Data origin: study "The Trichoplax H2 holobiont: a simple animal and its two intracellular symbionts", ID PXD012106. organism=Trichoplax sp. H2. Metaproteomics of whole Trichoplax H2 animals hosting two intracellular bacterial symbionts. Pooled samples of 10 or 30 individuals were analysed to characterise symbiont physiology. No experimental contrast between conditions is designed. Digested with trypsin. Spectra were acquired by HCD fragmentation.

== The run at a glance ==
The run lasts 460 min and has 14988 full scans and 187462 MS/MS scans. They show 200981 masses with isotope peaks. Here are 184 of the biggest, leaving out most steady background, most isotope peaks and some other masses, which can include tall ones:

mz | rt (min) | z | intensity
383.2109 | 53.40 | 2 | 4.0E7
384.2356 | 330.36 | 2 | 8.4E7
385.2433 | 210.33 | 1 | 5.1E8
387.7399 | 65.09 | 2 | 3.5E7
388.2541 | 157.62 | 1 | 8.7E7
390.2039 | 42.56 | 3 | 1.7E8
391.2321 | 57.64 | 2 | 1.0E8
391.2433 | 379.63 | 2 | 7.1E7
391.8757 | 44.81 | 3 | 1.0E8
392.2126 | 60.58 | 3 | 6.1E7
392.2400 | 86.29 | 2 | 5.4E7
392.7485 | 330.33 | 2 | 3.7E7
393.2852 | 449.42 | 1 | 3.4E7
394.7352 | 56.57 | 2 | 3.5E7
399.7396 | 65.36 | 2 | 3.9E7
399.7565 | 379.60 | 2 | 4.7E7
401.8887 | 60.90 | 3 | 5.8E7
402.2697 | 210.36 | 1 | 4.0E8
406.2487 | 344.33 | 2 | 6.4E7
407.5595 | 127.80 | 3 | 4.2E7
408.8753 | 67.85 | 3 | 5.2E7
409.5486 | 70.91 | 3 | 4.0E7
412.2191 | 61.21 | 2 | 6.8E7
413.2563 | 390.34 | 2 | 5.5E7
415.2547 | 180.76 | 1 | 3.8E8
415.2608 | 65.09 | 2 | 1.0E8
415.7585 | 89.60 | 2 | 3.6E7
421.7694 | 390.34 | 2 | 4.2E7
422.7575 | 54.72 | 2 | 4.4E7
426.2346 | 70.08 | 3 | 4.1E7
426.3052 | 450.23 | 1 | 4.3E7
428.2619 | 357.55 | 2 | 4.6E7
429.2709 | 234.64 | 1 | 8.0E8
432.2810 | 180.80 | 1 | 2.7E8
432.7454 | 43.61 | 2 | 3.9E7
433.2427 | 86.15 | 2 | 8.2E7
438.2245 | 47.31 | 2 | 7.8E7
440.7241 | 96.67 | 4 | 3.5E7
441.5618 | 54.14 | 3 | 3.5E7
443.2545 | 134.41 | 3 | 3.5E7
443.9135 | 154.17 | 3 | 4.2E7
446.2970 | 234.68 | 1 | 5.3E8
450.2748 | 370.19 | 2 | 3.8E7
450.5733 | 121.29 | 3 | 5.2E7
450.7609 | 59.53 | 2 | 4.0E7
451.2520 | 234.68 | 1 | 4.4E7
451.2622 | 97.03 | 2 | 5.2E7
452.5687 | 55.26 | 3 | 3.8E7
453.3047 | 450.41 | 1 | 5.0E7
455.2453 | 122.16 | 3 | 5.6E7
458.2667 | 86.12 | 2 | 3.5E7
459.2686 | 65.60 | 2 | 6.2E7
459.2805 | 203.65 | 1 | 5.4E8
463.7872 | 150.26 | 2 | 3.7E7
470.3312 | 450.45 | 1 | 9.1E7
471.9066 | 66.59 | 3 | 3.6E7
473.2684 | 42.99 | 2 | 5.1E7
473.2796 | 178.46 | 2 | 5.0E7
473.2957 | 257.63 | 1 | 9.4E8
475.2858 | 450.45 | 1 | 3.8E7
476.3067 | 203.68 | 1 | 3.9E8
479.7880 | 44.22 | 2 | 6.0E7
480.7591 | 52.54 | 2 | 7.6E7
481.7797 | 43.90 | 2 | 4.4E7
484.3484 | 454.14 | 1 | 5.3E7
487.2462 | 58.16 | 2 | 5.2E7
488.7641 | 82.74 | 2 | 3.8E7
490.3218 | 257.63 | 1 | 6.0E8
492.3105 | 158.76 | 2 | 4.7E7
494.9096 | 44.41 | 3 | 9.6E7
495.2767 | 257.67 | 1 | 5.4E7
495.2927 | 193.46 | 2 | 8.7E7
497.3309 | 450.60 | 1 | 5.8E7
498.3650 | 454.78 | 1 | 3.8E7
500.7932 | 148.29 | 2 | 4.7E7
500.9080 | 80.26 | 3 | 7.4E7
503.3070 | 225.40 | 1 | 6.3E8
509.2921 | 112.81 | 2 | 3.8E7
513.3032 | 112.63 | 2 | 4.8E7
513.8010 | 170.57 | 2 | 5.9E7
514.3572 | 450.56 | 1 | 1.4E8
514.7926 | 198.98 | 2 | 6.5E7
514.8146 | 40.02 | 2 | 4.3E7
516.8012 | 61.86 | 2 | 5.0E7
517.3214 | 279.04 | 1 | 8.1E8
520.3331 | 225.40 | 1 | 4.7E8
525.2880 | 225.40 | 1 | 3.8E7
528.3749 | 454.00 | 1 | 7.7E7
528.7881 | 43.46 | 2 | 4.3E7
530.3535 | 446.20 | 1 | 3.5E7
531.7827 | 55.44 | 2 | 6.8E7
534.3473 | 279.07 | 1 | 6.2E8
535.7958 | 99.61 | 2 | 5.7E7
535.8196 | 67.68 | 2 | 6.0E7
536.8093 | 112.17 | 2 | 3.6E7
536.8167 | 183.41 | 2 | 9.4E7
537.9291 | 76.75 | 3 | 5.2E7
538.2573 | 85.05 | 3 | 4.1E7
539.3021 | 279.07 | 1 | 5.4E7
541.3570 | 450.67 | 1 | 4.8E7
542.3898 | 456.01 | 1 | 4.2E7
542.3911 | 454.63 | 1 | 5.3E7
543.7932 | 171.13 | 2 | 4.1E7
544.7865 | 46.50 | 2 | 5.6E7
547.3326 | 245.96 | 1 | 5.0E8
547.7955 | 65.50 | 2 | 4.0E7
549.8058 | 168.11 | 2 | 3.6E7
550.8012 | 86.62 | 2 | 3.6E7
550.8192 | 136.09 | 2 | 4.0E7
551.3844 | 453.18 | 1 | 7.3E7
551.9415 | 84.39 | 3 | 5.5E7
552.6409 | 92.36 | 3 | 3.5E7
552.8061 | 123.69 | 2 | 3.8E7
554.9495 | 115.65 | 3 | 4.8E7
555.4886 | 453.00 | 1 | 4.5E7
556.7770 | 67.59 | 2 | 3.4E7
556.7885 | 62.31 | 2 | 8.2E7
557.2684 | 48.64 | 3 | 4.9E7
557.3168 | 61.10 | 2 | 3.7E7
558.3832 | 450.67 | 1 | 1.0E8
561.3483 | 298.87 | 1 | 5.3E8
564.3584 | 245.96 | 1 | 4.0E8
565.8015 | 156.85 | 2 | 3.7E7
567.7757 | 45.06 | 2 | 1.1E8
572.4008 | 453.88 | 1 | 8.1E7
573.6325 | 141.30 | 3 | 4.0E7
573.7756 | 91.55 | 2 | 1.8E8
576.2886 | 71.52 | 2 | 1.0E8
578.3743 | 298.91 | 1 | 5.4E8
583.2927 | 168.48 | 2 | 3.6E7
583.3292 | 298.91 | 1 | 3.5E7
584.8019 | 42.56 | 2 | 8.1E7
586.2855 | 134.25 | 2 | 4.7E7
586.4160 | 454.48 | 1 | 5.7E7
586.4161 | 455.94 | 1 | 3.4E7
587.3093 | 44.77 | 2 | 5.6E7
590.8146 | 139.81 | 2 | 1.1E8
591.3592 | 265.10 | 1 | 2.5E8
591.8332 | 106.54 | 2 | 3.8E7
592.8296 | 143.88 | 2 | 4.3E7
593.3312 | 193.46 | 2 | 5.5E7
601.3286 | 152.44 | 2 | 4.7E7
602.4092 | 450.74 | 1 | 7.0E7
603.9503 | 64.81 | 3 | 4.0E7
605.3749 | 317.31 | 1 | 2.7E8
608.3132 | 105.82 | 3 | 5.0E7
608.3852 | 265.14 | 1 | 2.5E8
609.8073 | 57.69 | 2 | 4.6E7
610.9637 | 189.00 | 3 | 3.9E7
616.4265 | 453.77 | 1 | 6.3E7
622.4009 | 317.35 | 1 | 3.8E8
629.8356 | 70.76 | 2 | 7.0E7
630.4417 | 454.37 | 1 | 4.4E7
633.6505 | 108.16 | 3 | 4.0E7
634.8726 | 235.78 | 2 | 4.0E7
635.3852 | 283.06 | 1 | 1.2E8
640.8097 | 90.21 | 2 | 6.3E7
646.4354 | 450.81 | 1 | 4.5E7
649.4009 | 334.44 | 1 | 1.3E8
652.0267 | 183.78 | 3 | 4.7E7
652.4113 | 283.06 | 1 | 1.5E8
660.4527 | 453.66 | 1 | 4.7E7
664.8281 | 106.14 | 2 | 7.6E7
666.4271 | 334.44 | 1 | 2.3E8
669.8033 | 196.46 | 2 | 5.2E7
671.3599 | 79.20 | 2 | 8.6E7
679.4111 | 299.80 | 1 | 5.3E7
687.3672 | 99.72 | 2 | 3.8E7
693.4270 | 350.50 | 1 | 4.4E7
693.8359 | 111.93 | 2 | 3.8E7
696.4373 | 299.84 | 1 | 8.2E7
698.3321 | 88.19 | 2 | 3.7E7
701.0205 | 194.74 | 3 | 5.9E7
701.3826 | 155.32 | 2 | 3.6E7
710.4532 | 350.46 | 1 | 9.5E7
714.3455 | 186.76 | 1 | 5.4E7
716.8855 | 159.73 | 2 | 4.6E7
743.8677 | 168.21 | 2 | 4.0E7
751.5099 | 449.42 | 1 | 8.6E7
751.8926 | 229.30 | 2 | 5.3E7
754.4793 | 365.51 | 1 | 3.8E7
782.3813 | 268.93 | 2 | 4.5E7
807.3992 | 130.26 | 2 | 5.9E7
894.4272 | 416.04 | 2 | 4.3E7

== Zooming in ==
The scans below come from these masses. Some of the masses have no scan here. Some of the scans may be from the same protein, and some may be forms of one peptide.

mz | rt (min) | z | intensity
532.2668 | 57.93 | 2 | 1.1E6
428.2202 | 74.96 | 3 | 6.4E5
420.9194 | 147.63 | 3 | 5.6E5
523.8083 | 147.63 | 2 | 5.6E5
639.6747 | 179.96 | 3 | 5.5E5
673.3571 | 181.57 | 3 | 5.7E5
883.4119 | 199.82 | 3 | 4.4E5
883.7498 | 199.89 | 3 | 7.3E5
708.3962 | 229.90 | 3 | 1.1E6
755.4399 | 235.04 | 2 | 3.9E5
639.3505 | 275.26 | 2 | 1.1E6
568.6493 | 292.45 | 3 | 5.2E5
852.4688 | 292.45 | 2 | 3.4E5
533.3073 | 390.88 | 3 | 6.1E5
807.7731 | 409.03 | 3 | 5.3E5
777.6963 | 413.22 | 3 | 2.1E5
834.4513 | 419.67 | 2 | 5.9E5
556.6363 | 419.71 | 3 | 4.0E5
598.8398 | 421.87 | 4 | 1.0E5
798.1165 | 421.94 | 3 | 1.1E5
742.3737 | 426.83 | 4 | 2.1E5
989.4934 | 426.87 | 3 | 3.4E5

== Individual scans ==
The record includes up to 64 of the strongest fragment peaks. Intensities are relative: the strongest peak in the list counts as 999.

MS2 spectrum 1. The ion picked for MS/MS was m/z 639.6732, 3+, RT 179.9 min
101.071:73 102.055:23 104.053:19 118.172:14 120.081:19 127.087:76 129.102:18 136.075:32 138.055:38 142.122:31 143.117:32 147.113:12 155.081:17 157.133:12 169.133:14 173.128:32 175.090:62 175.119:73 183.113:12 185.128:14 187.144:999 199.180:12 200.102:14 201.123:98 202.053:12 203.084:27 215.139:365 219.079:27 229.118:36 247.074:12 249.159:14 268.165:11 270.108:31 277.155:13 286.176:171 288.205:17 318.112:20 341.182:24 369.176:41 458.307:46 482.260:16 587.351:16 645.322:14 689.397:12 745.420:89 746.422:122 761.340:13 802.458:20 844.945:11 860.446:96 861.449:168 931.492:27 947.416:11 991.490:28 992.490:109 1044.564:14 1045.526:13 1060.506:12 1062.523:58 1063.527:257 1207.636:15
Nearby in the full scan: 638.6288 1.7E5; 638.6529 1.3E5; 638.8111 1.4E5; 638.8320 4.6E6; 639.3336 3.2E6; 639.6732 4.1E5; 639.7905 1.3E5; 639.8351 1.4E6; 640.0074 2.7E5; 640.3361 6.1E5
Peak identities: y1 +R 175.12, y8 802.46, y9 +E 931.49, y10 +I 1044.56, y11 +Y 1207.64, y16^2 844.95, b2 +VE 229.12, a2 201.12, imm. E 102.06, imm. Y 136.08
Peptide call: VEPGDVIYIEANSGAVKR 90%

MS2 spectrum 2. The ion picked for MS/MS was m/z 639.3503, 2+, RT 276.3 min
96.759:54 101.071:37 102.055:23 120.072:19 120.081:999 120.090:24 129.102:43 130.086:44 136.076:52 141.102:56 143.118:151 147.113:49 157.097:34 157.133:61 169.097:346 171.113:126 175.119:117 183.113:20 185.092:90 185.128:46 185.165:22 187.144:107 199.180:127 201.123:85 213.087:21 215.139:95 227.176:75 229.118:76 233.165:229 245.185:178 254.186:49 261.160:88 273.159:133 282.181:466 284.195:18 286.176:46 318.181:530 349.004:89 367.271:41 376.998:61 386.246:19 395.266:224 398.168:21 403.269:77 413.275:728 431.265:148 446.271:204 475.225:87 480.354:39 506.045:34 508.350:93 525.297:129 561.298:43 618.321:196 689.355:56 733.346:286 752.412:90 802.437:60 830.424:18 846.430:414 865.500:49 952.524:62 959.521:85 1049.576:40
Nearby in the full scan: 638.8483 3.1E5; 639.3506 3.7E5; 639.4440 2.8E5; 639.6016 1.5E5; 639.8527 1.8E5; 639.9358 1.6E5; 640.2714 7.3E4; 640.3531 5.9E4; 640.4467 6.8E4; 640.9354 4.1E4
Peak identities: y1 +K 147.11, y6 752.41, y7 +I 865.50, y8 +S 952.52, y9 +P 1049.58, y9^2 525.30, b2 +LD 229.12, b6 689.36, y1-H2O 129.10, y1-NH3 130.09, y5-H2O^2 286.18, a2 201.12, imm. E 102.06, imm. Y 136.08
Peptide call: LDPSIYESLLK 90%

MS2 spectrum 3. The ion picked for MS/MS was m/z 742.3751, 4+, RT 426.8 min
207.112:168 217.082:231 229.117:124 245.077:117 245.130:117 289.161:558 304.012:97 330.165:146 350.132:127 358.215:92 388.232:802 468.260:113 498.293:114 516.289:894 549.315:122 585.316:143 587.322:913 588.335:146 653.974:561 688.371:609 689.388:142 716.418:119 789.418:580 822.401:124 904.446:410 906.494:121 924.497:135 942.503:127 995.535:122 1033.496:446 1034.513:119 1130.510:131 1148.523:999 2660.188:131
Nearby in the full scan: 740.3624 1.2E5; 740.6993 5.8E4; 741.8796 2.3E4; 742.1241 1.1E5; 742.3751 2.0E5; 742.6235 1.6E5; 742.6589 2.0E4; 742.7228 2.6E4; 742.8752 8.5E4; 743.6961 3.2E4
Peak identities: y2 +NR 289.16, y3 +V 388.23, y4 +Q 516.29, y5 +A 587.32, y6 +T 688.37, y7 +T 789.42, y8 +D 904.45, y9 +E 1033.50, y10 +D 1148.52, b7 716.42, y10-H2O 1130.51, b6-H2O 585.32, internal ES 217.08, internal VE 229.12, internal DE 245.08, internal LM 245.13, internal SEI 330.17, internal LLM 358.22
Peptide call: SLSTTLLMLVESEISNVDEDTTAQVNR with an M+1 precursor 90%

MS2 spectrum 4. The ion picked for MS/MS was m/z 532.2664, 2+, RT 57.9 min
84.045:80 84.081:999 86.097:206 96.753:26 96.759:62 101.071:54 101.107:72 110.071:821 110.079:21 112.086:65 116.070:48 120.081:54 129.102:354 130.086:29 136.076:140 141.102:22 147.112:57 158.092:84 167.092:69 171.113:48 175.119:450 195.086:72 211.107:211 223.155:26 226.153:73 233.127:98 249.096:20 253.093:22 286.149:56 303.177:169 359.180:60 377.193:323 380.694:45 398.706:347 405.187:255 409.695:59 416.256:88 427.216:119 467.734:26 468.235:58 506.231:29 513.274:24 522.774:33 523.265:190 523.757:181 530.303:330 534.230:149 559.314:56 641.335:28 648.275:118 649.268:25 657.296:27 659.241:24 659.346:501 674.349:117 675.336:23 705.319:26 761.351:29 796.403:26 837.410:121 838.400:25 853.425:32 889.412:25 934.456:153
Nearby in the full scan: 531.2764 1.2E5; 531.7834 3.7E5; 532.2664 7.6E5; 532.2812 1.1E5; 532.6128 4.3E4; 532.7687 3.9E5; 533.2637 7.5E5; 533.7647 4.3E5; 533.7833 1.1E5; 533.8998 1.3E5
Peak identities: y1 +R 175.12, y2 +Q 303.18, y3 +I 416.26, y4 +N 530.30, y5 +E 659.35, y6 +H 796.40, y6^2 398.71, y7 +G 853.43, y7^2 427.22, b2 +IN[-17.0265] 211.11, b4 +GH 405.19, b5 +E 534.23, b6 +N 648.28, b7 +I 761.35, b8 +Q 889.41, y1-NH3 158.09, y2-NH3 286.15, y4-NH3 513.27, y5-H2O 641.34, a4 377.19, a5 506.23, prec-H2O^2 523.27, prec-NH3^2 523.76, internal GH-CO 167.09, internal GH 195.09, imm. E-H2O 84.05, imm. L/I 86.10, imm. Q 101.07, imm. H 110.07, imm. R-NH3 112.09
Peptide call: IN[-17.0265]GHENIQR 75% or something unlisted 25%

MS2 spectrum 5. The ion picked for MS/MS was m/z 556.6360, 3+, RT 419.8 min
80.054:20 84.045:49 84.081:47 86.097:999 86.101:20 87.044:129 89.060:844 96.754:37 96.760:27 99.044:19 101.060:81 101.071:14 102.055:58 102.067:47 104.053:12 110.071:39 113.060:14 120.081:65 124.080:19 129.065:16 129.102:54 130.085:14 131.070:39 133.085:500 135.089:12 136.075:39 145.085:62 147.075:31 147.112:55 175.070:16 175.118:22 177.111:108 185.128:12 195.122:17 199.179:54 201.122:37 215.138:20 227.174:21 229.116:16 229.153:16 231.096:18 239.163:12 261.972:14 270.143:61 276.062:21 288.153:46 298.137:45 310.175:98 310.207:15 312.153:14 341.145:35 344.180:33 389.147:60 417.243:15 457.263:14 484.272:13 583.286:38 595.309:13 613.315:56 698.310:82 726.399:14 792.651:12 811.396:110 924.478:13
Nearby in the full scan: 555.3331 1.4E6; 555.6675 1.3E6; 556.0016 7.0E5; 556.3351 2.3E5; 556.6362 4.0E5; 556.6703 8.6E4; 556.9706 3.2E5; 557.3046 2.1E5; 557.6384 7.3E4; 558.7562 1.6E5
Peak identities: y1 +K 147.11, y2 +Y 310.18, y4 +C[+57.0215]L 583.29, y5 +D 698.31, y6 +L 811.40, y7 +I 924.48, b2 +SS 175.07, b3 +L 288.15, y1-H2O 129.10, y1-NH3 130.09, y5-NH3^2 341.15, b3-H2O 270.14, b5-H2O 484.27, b6-H2O 613.32, b7-H2O 726.40, a2 147.08, internal LTE 344.18, internal LDC[+57.0215] 389.15, internal LLTE 457.26, imm. E-H2O 84.05, imm. K-NH3 84.08, imm. L/I 86.10, imm. E 102.06, imm. Y 136.08
Peptide call: SSLLTELILDC[+57.0215]LYK 99%

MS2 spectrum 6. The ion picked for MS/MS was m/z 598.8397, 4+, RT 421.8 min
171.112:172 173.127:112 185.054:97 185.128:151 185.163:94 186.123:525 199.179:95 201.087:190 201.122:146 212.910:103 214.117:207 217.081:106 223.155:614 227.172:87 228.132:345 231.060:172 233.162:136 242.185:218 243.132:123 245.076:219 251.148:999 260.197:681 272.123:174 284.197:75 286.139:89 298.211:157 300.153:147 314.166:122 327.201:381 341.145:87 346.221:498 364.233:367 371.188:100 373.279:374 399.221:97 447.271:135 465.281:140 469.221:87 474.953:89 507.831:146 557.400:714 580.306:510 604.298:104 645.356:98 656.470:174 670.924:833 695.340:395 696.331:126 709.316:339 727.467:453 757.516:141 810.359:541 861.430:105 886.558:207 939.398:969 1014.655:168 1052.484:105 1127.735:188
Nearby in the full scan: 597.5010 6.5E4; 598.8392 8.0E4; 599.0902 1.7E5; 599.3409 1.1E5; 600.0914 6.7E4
Peak identities: y2 +LK 260.20, y3 +I 373.28, y5 +AL 557.40, y6 +V 656.47, y7 +T 757.52, y8 +E 886.56, y9 +K 1014.66, y9^2 507.83, y10 +L 1127.74, y12^2 +NV 670.92, y13^2 +I 727.47, b2 +HI 251.15, b3 +L 364.23, b4 +T 465.28, b5 +D 580.31, b6 +D 695.34, b7 +D 810.36, b8 +E 939.40, b9 +I 1052.48, y2-H2O 242.19, b3-H2O 346.22, b4-H2O 447.27, a2 223.16, internal VA 171.11, internal TV-CO 173.13, internal AL 185.13, internal NV-CO 186.12, internal IL-CO 199.18, internal TV 201.12, internal NV 214.12, internal TD 217.08, internal IL 227.17, internal IN 228.13, internal DD 231.06, internal EI 243.13, internal DE 245.08, internal VAL 284.20, internal ALI 298.21, internal INV 327.20
Peptide call: HILTDDDEINVLKETVALILK 99%

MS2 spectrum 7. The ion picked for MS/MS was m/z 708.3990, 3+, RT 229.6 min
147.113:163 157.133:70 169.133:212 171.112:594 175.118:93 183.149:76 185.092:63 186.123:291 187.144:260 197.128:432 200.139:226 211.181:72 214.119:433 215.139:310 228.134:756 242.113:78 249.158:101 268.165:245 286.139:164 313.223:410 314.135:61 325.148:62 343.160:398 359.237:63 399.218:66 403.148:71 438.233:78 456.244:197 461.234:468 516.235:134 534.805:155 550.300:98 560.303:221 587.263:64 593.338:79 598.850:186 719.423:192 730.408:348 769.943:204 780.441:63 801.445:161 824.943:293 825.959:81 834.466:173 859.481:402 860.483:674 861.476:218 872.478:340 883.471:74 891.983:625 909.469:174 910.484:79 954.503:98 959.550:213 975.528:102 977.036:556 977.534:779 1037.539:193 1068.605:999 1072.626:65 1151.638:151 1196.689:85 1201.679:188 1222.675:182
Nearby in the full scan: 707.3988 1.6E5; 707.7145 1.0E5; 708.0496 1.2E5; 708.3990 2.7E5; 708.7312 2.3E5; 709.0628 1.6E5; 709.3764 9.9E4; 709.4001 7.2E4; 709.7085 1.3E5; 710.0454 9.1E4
Peak identities: y1 +K 147.11, y4 +GQE 461.23, y5 +V 560.30, y7 +GL 730.41, y8 +A 801.45, y9 +A 872.48, y11 +PV 1068.61, y11^2 534.81, y12 +K 1196.69, y12^2 598.85, y15^2 +GLA 719.42, y16^2 +T 769.94, y17^2 +E 834.47, y18^2 +D 891.98, y20^2 +GL 977.04, b2 +GL 171.11, b3 +G 228.13, b5 +LD 456.24, b19^2 860.48, y17-NH3^2 825.96, y18-NH3^2 883.47, b5-H2O 438.23, b10-H2O 909.47, a3 200.14, internal PV-CO 169.13, internal PV 197.13, internal PVA 268.17, internal GLD 286.14, internal LAK 313.22, internal DETG 403.15, y20^2 isotope 977.53
Peptide call: GLGLDETGLAKPVAAGLVGQEK 90%

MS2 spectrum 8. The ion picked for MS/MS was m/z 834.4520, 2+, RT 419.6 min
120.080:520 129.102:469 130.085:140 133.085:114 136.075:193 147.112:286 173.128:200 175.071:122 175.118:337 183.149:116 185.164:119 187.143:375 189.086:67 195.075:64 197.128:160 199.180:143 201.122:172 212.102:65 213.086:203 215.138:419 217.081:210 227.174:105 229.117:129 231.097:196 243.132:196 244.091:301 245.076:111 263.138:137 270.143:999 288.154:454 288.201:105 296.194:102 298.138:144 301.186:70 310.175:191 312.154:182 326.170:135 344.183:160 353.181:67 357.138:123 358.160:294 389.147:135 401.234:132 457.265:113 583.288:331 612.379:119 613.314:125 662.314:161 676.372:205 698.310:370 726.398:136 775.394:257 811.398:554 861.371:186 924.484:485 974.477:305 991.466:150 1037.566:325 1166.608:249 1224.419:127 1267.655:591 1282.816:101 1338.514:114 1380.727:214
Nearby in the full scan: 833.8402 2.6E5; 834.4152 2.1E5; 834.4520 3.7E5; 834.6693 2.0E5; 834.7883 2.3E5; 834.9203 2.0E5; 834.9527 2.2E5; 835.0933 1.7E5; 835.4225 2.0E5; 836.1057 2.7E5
Same neutral mass as scan 5, at another charge and at about the same time. The peaks in common include scan 5's b2, b3, y1, y2, y4, y5, y6 and y7.
Peak identities: y1 +K 147.11, y2 +Y 310.18, y4 +C[+57.0215]L 583.29, y5 +D 698.31, y6 +L 811.40, y7 +I 924.48, y8 +L 1037.57, y9 +E 1166.61, y10 +T 1267.66, y11 +L 1380.73, b2 +SS 175.07, b3 +L 288.15, b4 +L 401.23, y1-H2O 129.10, y1-NH3 130.09, b3-H2O 270.14, b6-H2O 613.31, b7-H2O 726.40, internal SL-CO 173.13, internal LT-CO 187.14, internal LT-H2O 197.13, internal LL-CO 199.18, internal SL 201.12, internal TE-H2O 213.09, internal LT 215.14, internal LL 227.17, internal LD 229.12, internal TE 231.10, internal EL 243.13, internal LTE-H2O 326.17, internal LTE 344.18, internal LDC[+57.0215] 389.15, internal LLTE 457.27, imm. Y 136.08
Peptide call: SSLLTELILDC[+57.0215]LYK 99%

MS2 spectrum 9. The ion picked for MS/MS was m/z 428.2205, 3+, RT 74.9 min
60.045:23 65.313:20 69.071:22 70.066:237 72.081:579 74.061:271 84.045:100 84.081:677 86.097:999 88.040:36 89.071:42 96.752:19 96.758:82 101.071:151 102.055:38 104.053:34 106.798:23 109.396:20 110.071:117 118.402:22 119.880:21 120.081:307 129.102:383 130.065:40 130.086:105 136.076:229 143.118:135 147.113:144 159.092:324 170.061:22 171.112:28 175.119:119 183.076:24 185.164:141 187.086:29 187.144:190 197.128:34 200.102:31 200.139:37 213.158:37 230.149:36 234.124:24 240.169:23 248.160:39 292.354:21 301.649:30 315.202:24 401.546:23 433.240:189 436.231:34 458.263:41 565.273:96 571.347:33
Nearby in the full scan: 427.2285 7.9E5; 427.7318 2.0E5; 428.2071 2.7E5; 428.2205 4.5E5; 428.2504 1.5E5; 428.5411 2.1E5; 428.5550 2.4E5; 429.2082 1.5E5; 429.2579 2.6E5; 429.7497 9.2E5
Peak identities: y1 +R 175.12, y3 +NF 436.23, y4 +E 565.27, b2 +KT 230.15, b4 +EV 458.26, b5 +L 571.35, imm. V 72.08, imm. T 74.06, imm. E-H2O 84.05, imm. K-NH3 84.08, imm. L/I 86.10, imm. E 102.06, imm. M 104.05, imm. F 120.08
Peptide call: KTEVLM[+15.9949]ENFR 75% or something unlisted 25%

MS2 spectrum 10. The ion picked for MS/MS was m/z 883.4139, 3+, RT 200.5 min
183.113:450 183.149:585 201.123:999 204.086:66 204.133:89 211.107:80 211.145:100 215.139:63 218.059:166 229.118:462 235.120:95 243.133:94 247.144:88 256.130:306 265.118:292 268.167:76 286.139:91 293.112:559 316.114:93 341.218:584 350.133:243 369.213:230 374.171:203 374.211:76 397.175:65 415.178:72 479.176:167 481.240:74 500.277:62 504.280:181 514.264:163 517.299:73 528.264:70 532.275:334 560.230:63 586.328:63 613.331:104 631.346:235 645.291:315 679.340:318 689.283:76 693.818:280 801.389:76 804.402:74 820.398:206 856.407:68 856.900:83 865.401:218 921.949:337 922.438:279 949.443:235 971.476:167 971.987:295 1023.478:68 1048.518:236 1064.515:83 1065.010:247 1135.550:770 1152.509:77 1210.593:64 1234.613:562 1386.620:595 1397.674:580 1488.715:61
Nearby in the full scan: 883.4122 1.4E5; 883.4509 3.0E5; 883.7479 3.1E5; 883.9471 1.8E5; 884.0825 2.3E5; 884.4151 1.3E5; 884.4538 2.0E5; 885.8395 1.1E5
Peak identities: y2 +GK 204.13, y5 +GGY 481.24, y7 +PT 679.34, y9 +EN 922.44, y10 +T 1023.48, y11 +E 1152.51, y12^2 +H 645.29, y13 +P 1386.62, y13^2 693.82, y16^2 +ELT 865.40, y17^2 +I 921.95, y18^2 +V 971.48, y20^2 +GE 1064.52, b2 +EV 229.12, y16-H2O^2 856.41, y16-NH3^2 856.90, b2-H2O 211.11, b3-H2O 374.17, b5-H2O 560.23, b6-H2O 689.28, a2 201.12, internal PTG 256.13, internal GEV 286.14, internal EGE 316.11, internal YEG 350.13, internal YEGE 479.18, y18^2 isotope 971.99
Peptide call: EVYEGEVIELTPHETENPTGGYGK 99%

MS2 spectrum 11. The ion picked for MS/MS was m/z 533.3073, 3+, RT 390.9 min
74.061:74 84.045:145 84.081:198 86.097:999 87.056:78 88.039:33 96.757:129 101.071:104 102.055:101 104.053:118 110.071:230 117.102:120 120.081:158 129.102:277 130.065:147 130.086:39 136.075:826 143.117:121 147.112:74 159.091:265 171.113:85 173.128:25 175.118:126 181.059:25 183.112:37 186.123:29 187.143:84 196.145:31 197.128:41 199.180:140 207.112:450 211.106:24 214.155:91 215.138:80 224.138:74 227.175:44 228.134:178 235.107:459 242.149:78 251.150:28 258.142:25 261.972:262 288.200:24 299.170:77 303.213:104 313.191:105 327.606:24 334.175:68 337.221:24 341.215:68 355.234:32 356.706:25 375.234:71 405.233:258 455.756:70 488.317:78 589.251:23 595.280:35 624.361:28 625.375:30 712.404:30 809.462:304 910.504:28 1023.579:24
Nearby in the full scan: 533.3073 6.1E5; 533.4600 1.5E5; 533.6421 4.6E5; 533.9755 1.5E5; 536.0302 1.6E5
Peak identities: y1 +R 175.12, y3 +LS 375.23, y4 +L 488.32, y5 +H 625.38, y5^2 313.19, y6 +S 712.40, y6^2 356.71, y7 +P 809.46, y7^2 405.23, y8 +T 910.50, y8^2 455.76, b2 +YA 235.11, b3 +V 334.18, y11-NH3^2 624.36, a2 207.11, internal AV-CO 143.12, internal AV 171.11, internal LT-CO 187.14, internal LT-H2O 197.13, internal LL-CO 199.18, internal QL-CO 214.16, internal LT 215.14, internal LL 227.18, internal VQ 228.13, internal QL 242.15, internal HL 251.15, internal AVQ 299.17, internal VQL 341.22, internal QLL 355.23, imm. T 74.06, imm. Q-NH3 84.05, imm. L/I 86.10, imm. Q 101.07, imm. H 110.07, imm. Y 136.08
Peptide call: YAVQLLTPSHLLSR 99%

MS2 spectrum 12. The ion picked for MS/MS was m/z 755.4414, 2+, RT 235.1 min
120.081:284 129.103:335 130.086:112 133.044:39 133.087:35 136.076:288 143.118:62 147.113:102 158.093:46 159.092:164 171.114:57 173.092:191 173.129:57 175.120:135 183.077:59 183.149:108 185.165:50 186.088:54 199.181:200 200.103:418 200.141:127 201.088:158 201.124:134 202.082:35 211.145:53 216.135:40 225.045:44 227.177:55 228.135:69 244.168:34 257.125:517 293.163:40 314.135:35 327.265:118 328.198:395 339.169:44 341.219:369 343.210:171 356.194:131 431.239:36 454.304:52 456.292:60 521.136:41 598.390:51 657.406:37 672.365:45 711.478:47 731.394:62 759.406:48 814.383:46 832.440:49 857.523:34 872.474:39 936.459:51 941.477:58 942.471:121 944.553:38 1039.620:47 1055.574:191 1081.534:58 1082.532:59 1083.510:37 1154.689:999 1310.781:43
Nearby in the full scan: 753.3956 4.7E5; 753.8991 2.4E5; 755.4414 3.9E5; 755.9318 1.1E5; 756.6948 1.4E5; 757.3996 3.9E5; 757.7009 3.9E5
Peak identities: y1 +R 175.12, y3 +QQ 431.24, y5 +IL 657.41, y7 +SI 857.52, y8 +S 944.55, y10 +PL 1154.69, y12 +GV 1310.78, b2 +AQ 200.10, b3 +G 257.13, b4 +V 356.19, y1-NH3 158.09, y9-H2O 1039.62, b2-NH3 183.08, b4-NH3 339.17, a4 328.20
Peptide call: AQGVPLSSIILQQR 99%

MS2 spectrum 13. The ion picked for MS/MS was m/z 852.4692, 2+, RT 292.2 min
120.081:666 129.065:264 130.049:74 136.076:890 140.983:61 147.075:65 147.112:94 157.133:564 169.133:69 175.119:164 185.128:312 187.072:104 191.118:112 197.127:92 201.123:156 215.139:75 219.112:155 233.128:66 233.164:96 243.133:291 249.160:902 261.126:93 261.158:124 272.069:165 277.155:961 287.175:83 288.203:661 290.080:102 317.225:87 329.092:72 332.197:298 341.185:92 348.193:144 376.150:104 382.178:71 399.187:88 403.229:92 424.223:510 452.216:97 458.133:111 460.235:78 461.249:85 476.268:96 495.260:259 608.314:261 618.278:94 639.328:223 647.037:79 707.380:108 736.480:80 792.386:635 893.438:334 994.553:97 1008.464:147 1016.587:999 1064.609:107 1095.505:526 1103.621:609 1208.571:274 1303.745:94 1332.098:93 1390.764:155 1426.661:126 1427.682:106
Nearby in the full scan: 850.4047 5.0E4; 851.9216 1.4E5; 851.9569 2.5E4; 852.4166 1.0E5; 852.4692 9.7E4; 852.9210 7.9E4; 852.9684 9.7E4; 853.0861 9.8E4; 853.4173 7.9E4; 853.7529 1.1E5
Peak identities: y1 +R 175.12, y4 +ATN 461.25, y5 +F 608.31, y6 +V 707.38, y9 +PIV 1016.59, y10 +S 1103.62, y12 +SL 1303.75, y13 +S 1390.76, b2 +AL 185.13, a2 157.13, imm. F 120.08
Peptide call: ALESSLSPIVVFATNR 99%
Another precursor seems to contribute: YLFALSDTPYEDLR, 2+, precursor 851.92. Ions: b2 277.16, y2 288.20, y3 403.23, b3 424.22, b4 495.26, y6 792.39, y7 893.44, y8 1008.46, y10 1208.57

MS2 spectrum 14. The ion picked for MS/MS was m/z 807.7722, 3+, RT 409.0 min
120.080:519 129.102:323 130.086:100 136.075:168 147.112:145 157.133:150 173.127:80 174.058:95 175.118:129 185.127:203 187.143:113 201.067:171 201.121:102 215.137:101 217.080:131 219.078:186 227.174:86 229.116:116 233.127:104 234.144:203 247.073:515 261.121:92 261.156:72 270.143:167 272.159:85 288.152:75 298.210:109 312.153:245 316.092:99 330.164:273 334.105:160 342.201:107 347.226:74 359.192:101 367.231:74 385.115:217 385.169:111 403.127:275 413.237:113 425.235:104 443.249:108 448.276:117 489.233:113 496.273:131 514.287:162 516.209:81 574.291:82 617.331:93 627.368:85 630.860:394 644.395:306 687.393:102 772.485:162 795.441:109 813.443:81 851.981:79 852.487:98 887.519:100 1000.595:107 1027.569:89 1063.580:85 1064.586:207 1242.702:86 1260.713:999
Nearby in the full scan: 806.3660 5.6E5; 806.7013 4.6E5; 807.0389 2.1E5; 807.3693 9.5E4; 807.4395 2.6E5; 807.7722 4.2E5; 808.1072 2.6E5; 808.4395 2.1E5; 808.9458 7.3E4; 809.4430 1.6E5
Peak identities: y1 +K 147.11, y2 +S 234.14, y3 +L 347.23, y4 +T 448.28, y6 +PV 644.40, y7 +K 772.49, y8 +D 887.52, y9 +L 1000.60, y11 +PY 1260.71, y11^2 630.86, y14^2 +DTL 795.44, y15^2 +L 851.98, b2 +MD 247.07, b3 +S 334.11, y1-H2O 129.10, y1-NH3 130.09, y6-NH3 627.37, y11-H2O 1242.70, b3-H2O 316.09, b4-H2O 403.13, b5-H2O 516.21, a2 219.08, internal IA-CO 157.13, internal SI-CO 173.13, internal IA 185.13, internal TL-CO 187.14, internal SI 201.12, internal TL 215.14, internal DT 217.08, internal LL 227.17, internal LD 229.12, internal PY-CO 233.13, internal PY 261.12, internal SSI-H2O 270.14, internal SIA 272.16, internal SSI 288.15, internal IAL 298.21, internal LDT-H2O 312.15, internal LDT 330.16, internal LLD 342.20, internal SSIA 359.19, internal ALLD 413.24, internal LLDT 443.25, internal PYLD 489.23, internal PYLDK 617.33, imm. Y 136.08, y15^2 isotope 852.49
Peptide call: MDSSIALLDTLPYLDKPVTLSK with an M+1 precursor 90%

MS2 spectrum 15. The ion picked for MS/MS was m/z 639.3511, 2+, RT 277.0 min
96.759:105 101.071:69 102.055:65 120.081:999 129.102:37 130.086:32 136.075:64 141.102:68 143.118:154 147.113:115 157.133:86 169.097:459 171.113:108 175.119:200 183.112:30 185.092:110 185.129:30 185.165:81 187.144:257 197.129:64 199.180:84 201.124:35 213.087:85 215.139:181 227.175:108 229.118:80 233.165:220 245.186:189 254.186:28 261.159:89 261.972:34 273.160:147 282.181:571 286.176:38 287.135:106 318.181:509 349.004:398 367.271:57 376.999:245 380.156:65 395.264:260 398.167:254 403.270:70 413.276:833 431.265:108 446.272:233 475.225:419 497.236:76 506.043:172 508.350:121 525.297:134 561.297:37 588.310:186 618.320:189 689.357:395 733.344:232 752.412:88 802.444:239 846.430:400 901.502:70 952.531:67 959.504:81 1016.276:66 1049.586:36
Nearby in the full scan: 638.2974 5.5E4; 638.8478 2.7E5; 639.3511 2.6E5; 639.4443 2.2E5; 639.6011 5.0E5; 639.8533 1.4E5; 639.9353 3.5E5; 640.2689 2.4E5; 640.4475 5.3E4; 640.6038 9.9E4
Same precursor as scan 2. The peaks in common include that scan's b2, b6, y1, y6, y8, y9 and y9^2.
Peak identities: y1 +K 147.11, y6 752.41, y8 +SI 952.53, y9 +P 1049.59, y9^2 525.30, b2 +LD 229.12, b6 689.36, y1-H2O 129.10, y1-NH3 130.09, y5-H2O^2 286.18, a2 201.12, imm. E 102.06, imm. Y 136.08
Peptide call: LDPSIYESLLK 90%

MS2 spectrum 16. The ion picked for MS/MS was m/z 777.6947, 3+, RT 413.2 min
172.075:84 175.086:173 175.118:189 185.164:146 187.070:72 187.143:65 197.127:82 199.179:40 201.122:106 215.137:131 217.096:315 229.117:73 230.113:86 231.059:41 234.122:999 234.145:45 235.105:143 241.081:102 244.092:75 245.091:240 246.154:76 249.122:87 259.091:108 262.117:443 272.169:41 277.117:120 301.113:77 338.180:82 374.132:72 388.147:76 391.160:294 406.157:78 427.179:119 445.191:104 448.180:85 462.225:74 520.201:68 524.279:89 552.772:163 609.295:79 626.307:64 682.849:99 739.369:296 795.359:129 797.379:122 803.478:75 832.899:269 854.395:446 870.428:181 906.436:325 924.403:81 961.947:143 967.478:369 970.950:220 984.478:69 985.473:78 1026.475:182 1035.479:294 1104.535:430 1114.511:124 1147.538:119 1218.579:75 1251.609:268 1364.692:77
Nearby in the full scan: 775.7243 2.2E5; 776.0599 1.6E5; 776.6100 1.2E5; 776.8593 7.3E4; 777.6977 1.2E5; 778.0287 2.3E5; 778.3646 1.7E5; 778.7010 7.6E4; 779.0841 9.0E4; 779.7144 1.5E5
Peak identities: y1 +R 175.12, y2 +Y 338.18, y4 +SV 524.28, y6 +SQ 739.37, y7 +D 854.40, y8 +I 967.48, y9 +H 1104.54, y9^2 552.77, y10 +F 1251.61, y10^2 626.31, y11 +L 1364.69, y11^2 682.85, y13^2 +ND 797.38, y14^2 +A 832.90, y15^2 +F 906.44, y16^2 +E 970.95, y17^2 +E 1035.48, b2 +NF 262.12, b3 +E 391.16, b4 +E 520.20, y16-H2O^2 961.95, y17-H2O^2 1026.48, b2-NH3 245.09, b3-NH3 374.13, a2 234.12, internal DL-CO 201.12, internal DL 229.12, internal EE-H2O 241.08, internal FE-CO 249.12, internal EE 259.09, internal FE 277.12, internal AND 301.11, internal FEE-H2O 388.15, internal FEE 406.16, internal FAND 448.18
Peptide call: NFEEFANDLFHIDSQSVYR 99%

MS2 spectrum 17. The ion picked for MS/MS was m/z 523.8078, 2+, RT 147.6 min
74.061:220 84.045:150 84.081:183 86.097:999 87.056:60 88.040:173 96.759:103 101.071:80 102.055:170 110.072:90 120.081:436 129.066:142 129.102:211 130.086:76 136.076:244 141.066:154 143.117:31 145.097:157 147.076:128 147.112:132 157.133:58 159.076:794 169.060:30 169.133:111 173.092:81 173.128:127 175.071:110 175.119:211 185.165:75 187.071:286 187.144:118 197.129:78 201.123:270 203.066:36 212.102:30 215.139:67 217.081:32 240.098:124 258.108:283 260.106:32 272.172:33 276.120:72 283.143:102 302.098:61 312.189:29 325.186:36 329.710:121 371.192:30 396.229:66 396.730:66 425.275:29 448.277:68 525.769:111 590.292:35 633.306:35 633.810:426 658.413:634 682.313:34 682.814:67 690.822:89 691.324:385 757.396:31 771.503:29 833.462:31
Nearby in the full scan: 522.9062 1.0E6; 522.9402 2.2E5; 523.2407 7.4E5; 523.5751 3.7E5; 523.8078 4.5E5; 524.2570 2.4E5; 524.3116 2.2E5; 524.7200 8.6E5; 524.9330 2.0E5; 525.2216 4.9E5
Peak identities: y1 +K 147.11, y4 +TLS 448.28, y6 +PL 658.41, y6^2 329.71, y7 +I 771.50, b2 +SS 175.07, b3 +T 276.12, y1-H2O 129.10, y1-NH3 130.09, b3-H2O 258.11, b4-H2O 371.19, a2 147.08, internal TIP 312.19, internal TIPL 425.28, imm. T 74.06, imm. K-NH3 84.08, imm. L/I 86.10
Peptide call: SSTIPLTLSK 99%

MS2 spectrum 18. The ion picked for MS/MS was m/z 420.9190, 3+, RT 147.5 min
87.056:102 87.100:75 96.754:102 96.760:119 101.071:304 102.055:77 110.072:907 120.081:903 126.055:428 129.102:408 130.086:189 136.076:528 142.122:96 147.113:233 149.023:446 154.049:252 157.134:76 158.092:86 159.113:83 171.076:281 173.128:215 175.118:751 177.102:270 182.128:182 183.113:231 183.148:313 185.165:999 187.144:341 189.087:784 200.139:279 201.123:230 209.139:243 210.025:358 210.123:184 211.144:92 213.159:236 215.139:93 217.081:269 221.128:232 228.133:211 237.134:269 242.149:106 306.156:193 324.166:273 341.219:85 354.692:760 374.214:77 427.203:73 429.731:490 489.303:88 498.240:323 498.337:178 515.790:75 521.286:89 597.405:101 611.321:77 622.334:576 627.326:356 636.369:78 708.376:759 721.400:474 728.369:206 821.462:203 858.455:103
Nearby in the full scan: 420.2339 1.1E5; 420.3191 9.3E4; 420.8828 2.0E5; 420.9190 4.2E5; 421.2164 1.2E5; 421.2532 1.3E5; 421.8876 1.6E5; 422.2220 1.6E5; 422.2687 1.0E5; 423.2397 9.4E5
Peak identities: y1 +R 175.12, y3 +HD 427.20, y4 +A 498.24, y5 +I 611.32, y6 +P 708.38, y6^2 354.69, y7 +L 821.46, b2 +VL 213.16, b3 +Q 341.22, y1-NH3 158.09, y9-H2O^2 515.79, a2 185.17, imm. Q 101.07, imm. H 110.07
Peptide call: VLQVLPIAHDR 99%

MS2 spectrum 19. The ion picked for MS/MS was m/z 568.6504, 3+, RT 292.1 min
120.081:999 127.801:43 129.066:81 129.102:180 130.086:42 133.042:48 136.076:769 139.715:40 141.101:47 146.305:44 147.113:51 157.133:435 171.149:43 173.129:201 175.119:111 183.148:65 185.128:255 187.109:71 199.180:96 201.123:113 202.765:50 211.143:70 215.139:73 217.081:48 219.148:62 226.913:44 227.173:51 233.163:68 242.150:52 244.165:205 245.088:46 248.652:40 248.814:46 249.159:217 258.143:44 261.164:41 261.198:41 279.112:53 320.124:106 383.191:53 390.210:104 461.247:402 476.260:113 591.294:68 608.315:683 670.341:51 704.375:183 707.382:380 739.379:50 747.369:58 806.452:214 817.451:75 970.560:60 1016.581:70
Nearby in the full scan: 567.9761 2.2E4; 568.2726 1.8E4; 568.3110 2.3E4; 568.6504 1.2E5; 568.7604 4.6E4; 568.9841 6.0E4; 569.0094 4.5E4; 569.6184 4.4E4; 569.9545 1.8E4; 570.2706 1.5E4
Same neutral mass as scan 13, in a different charge state and at about the same time. Shared peaks include that scan's b2, y1, y4, y5, y6 and y9.
Peak identities: y1 +R 175.12, y3 +TN 390.21, y4 +A 461.25, y5 +F 608.32, y6 +V 707.38, y7 +V 806.45, y9 +PI 1016.58, b2 +AL 185.13, y5-NH3 591.29, b4-H2O 383.19, b7-H2O 670.34, a2 157.13, internal SL-CO 173.13, internal PI-CO 183.15, internal SL 201.12, internal PI 211.14, internal ES 217.08, imm. F 120.08
Peptide call: ALESSLSPIVVFATNR 99%

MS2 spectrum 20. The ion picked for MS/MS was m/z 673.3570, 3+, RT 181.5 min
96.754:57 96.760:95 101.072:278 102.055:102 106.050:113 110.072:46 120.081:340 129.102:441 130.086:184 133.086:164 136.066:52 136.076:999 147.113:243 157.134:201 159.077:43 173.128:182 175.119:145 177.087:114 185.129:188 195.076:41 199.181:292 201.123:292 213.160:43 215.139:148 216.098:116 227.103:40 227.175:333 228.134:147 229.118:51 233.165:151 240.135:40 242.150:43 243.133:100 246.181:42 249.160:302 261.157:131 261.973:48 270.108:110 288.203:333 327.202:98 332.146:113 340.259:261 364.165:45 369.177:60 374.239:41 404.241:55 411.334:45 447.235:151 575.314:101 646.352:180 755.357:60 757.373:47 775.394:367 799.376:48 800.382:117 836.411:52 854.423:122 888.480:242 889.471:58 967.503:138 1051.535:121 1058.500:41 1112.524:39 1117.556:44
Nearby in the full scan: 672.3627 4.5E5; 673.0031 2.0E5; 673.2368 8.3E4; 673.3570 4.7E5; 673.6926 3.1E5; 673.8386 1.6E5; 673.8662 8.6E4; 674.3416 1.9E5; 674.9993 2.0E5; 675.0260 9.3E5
Peak identities: y1 +K 147.11, y2 +V 246.18, y4 +GA 374.24, y6 +NS 575.31, y7 +A 646.35, y8 +E 775.39, y9 +I 888.48, y10 +Y 1051.54, b7 755.36, b8 +V 854.42, b9 +I 967.50, y1-H2O 129.10, y1-NH3 130.09, b2-H2O 240.14, b7-H2O^2 369.18, b8-H2O 836.41, a1 102.06, internal SGA 216.10, internal GAV 228.13, internal PGD 270.11, imm. Y 136.08
Peptide call: EKVEPGDVIYIEANSGAVK 90%

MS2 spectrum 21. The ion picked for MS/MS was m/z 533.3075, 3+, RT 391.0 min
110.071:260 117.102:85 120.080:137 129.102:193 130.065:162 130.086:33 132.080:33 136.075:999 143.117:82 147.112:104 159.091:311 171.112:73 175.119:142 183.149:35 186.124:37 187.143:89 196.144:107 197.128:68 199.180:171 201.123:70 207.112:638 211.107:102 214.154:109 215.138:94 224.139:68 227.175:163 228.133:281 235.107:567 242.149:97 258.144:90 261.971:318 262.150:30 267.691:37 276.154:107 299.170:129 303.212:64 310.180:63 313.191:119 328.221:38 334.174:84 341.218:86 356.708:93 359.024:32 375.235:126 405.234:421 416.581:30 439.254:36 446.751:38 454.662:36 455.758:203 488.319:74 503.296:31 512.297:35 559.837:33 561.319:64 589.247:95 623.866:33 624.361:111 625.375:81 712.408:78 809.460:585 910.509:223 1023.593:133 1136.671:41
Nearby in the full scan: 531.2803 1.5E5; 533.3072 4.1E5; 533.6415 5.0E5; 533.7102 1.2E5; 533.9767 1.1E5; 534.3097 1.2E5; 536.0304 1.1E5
Same precursor as scan 11 and at about the same time. The peaks in common include scan 11's y5, y5^2, y6, y6^2, y7, y7^2, y8 and y8^2.
Peak identities: y1 +R 175.12, y2 +S 262.15, y3 +L 375.24, y4 +L 488.32, y5 +H 625.38, y5^2 313.19, y6 +S 712.41, y6^2 356.71, y7 +P 809.46, y7^2 405.23, y8 +T 910.51, y8^2 455.76, y9 +L 1023.59, y9^2 512.30, y10 +L 1136.67, b2 +YA 235.11, b3 +V 334.17, y8-H2O^2 446.75, y9-H2O^2 503.30, y10-H2O^2 559.84, y11-H2O^2 623.87, y11-NH3^2 624.36, a2 207.11, internal AV-CO 143.12, internal AV 171.11, internal LT-CO 187.14, internal LT-H2O 197.13, internal LL-CO 199.18, internal LS 201.12, internal QL-CO 214.15, internal LT 215.14, internal LL 227.18, internal VQ 228.13, internal QL 242.15, internal AVQ 299.17, internal LLT 328.22, internal VQL 341.22, imm. H 110.07, imm. Y 136.08
Peptide call: YAVQLLTPSHLLSR 99%

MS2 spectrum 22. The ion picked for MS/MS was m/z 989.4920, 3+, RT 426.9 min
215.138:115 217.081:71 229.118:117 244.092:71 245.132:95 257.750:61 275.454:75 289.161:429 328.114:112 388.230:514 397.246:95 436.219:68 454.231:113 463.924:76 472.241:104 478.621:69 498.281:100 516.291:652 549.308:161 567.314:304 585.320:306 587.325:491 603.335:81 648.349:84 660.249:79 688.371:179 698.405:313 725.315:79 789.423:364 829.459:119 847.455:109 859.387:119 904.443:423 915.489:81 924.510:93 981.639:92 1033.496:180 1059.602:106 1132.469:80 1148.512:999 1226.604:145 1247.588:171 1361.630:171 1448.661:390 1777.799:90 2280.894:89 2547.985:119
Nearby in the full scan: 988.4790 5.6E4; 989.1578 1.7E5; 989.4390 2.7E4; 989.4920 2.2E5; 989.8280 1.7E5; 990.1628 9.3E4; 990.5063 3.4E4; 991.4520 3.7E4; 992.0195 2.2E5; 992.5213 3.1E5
Peak identities: y2 +NR 289.16, y3 +V 388.23, y4 +Q 516.29, y5 +A 587.33, y6 +T 688.37, y7 +T 789.42, y8 +D 904.44, y9 +E 1033.50, y10 +D 1148.51, y11 +V 1247.59, y12 +N 1361.63, y13 +S 1448.66, y16 +SEI 1777.80, b6 603.34, b8 +LM 847.46, b10 +LV 1059.60, y4-H2O 498.28, b5-H2O 472.24, b6-H2O 585.32, b7-H2O 698.41, b8-H2O 829.46, internal TL 215.14, internal ES 217.08, internal VE 229.12, internal LM 245.13
Peptide call: SLSTTLLMLVESEISNVDEDTTAQVNR with an M+1 precursor 99%

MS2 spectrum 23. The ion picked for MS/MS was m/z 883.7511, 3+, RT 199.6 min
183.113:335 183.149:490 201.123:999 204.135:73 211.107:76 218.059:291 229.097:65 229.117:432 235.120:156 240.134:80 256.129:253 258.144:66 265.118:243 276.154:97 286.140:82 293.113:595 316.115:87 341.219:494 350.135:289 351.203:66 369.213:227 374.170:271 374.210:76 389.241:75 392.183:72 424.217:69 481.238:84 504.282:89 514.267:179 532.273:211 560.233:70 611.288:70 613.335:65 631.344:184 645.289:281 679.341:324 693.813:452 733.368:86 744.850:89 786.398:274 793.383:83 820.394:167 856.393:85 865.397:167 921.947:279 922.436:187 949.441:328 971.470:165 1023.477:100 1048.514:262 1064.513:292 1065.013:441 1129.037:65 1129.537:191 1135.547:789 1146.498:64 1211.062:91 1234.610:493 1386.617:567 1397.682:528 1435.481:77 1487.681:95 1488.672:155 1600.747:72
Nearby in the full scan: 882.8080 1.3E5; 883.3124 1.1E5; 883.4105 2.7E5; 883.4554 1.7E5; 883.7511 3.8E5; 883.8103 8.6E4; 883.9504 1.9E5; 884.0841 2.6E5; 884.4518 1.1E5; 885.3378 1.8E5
Peak identities: y2 +GK 204.14, y4 +GY 424.22, y5 +G 481.24, y7 +PT 679.34, y8 +N 793.38, y9 +E 922.44, y10 +T 1023.48, y12^2 +HE 645.29, y13 +P 1386.62, y13^2 693.81, y14 +T 1487.68, y15 +L 1600.75, y16^2 +E 865.40, y17^2 +I 921.95, y18^2 +V 971.47, y20^2 +GE 1064.51, y21^2 +E 1129.04, b2 +EV 229.12, b3 +Y 392.18, y16-H2O^2 856.39, b2-H2O 211.11, b3-H2O 374.17, b5-H2O 560.23, a2 201.12, internal PTG 256.13, internal GEV 286.14, internal EGE 316.12, internal YEG 350.14, y20^2 isotope 1065.01, y21^2 isotope 1129.54, y14 isotope 1488.67
Peptide call: EVYEGEVIELTPHETENPTGGYGK with an M+1 precursor 99%

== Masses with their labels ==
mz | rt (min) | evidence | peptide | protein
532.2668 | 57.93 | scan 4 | IN[-17.0265]GHENIQR (uncertain) | RuvB-like helicase (B3S640), if the peptide is right
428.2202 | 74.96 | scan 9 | KTEVLM[+15.9949]ENFR (uncertain) | RuvB-like helicase (B3S640), if the peptide is right
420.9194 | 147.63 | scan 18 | VLQVLPIAHDR | HEAT repeat-containing protein 1 (B3S3W5)
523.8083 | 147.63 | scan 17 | SSTIPLTLSK | HEAT repeat-containing protein 1 (B3S3W5)
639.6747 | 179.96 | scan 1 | VEPGDVIYIEANSGAVKR | RuvB-like helicase (B3S640)
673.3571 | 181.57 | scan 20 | EKVEPGDVIYIEANSGAVK | RuvB-like helicase (B3S640)
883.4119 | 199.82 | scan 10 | EVYEGEVIELTPHETENPTGGYGK | RuvB-like helicase (B3S640)
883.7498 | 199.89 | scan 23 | EVYEGEVIELTPHETENPTGGYGK with an M+1 precursor | RuvB-like helicase (B3S640)
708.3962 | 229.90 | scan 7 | GLGLDETGLAKPVAAGLVGQEK | RuvB-like helicase (B3S640)
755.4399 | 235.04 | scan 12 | AQGVPLSSIILQQR | HEAT repeat-containing protein 1 (B3S3W5)
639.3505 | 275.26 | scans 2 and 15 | LDPSIYESLLK | RuvB-like helicase (B3S640)
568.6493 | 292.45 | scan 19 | ALESSLSPIVVFATNR | RuvB-like helicase (B3S640)
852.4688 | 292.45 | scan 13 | ALESSLSPIVVFATNR | RuvB-like helicase (B3S640)
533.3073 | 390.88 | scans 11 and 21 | YAVQLLTPSHLLSR | RuvB-like helicase (B3S640)
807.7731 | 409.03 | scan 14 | MDSSIALLDTLPYLDKPVTLSK with an M+1 precursor | -
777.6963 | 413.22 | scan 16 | NFEEFANDLFHIDSQSVYR | HEAT repeat-containing protein 1 (B3S3W5)
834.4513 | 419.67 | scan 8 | SSLLTELILDC[+57.0215]LYK | HEAT repeat-containing protein 1 (B3S3W5)
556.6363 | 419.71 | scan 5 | SSLLTELILDC[+57.0215]LYK | HEAT repeat-containing protein 1 (B3S3W5)
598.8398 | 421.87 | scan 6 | HILTDDDEINVLKETVALILK | HEAT repeat-containing protein 1 (B3S3W5)
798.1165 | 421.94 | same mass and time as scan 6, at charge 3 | HILTDDDEINVLKETVALILK | HEAT repeat-containing protein 1 (B3S3W5)
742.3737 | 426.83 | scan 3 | SLSTTLLMLVESEISNVDEDTTAQVNR with an M+1 precursor | HEAT repeat-containing protein 1 (B3S3W5)
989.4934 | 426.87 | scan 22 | SLSTTLLMLVESEISNVDEDTTAQVNR with an M+1 precursor | HEAT repeat-containing protein 1 (B3S3W5)

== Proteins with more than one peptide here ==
- Scans 1, 2, 7, 10, 11, 13, 15, 19, 20, 21 and 23: 7 peptides of RuvB-like helicase (TRIADDRAFT_50758, B3S640, Trichoplax adhaerens). These scans cover residues 23-44, 129-152, 172-202, 318-333 and 405-418 of its 456 residues. Scans 4 and 9 may belong here too.
- Scans 3, 5, 6, 8, 12, 16, 17, 18 and 22: 7 peptides of HEAT repeat-containing protein 1 (TRIADDRAFT_58870, B3S3W5, Trichoplax adhaerens). These scans cover residues 69-87, 155-165, 176-189, 333-353, 1095-1104, 1310-1336 and 1905-1918 of its 2061 residues.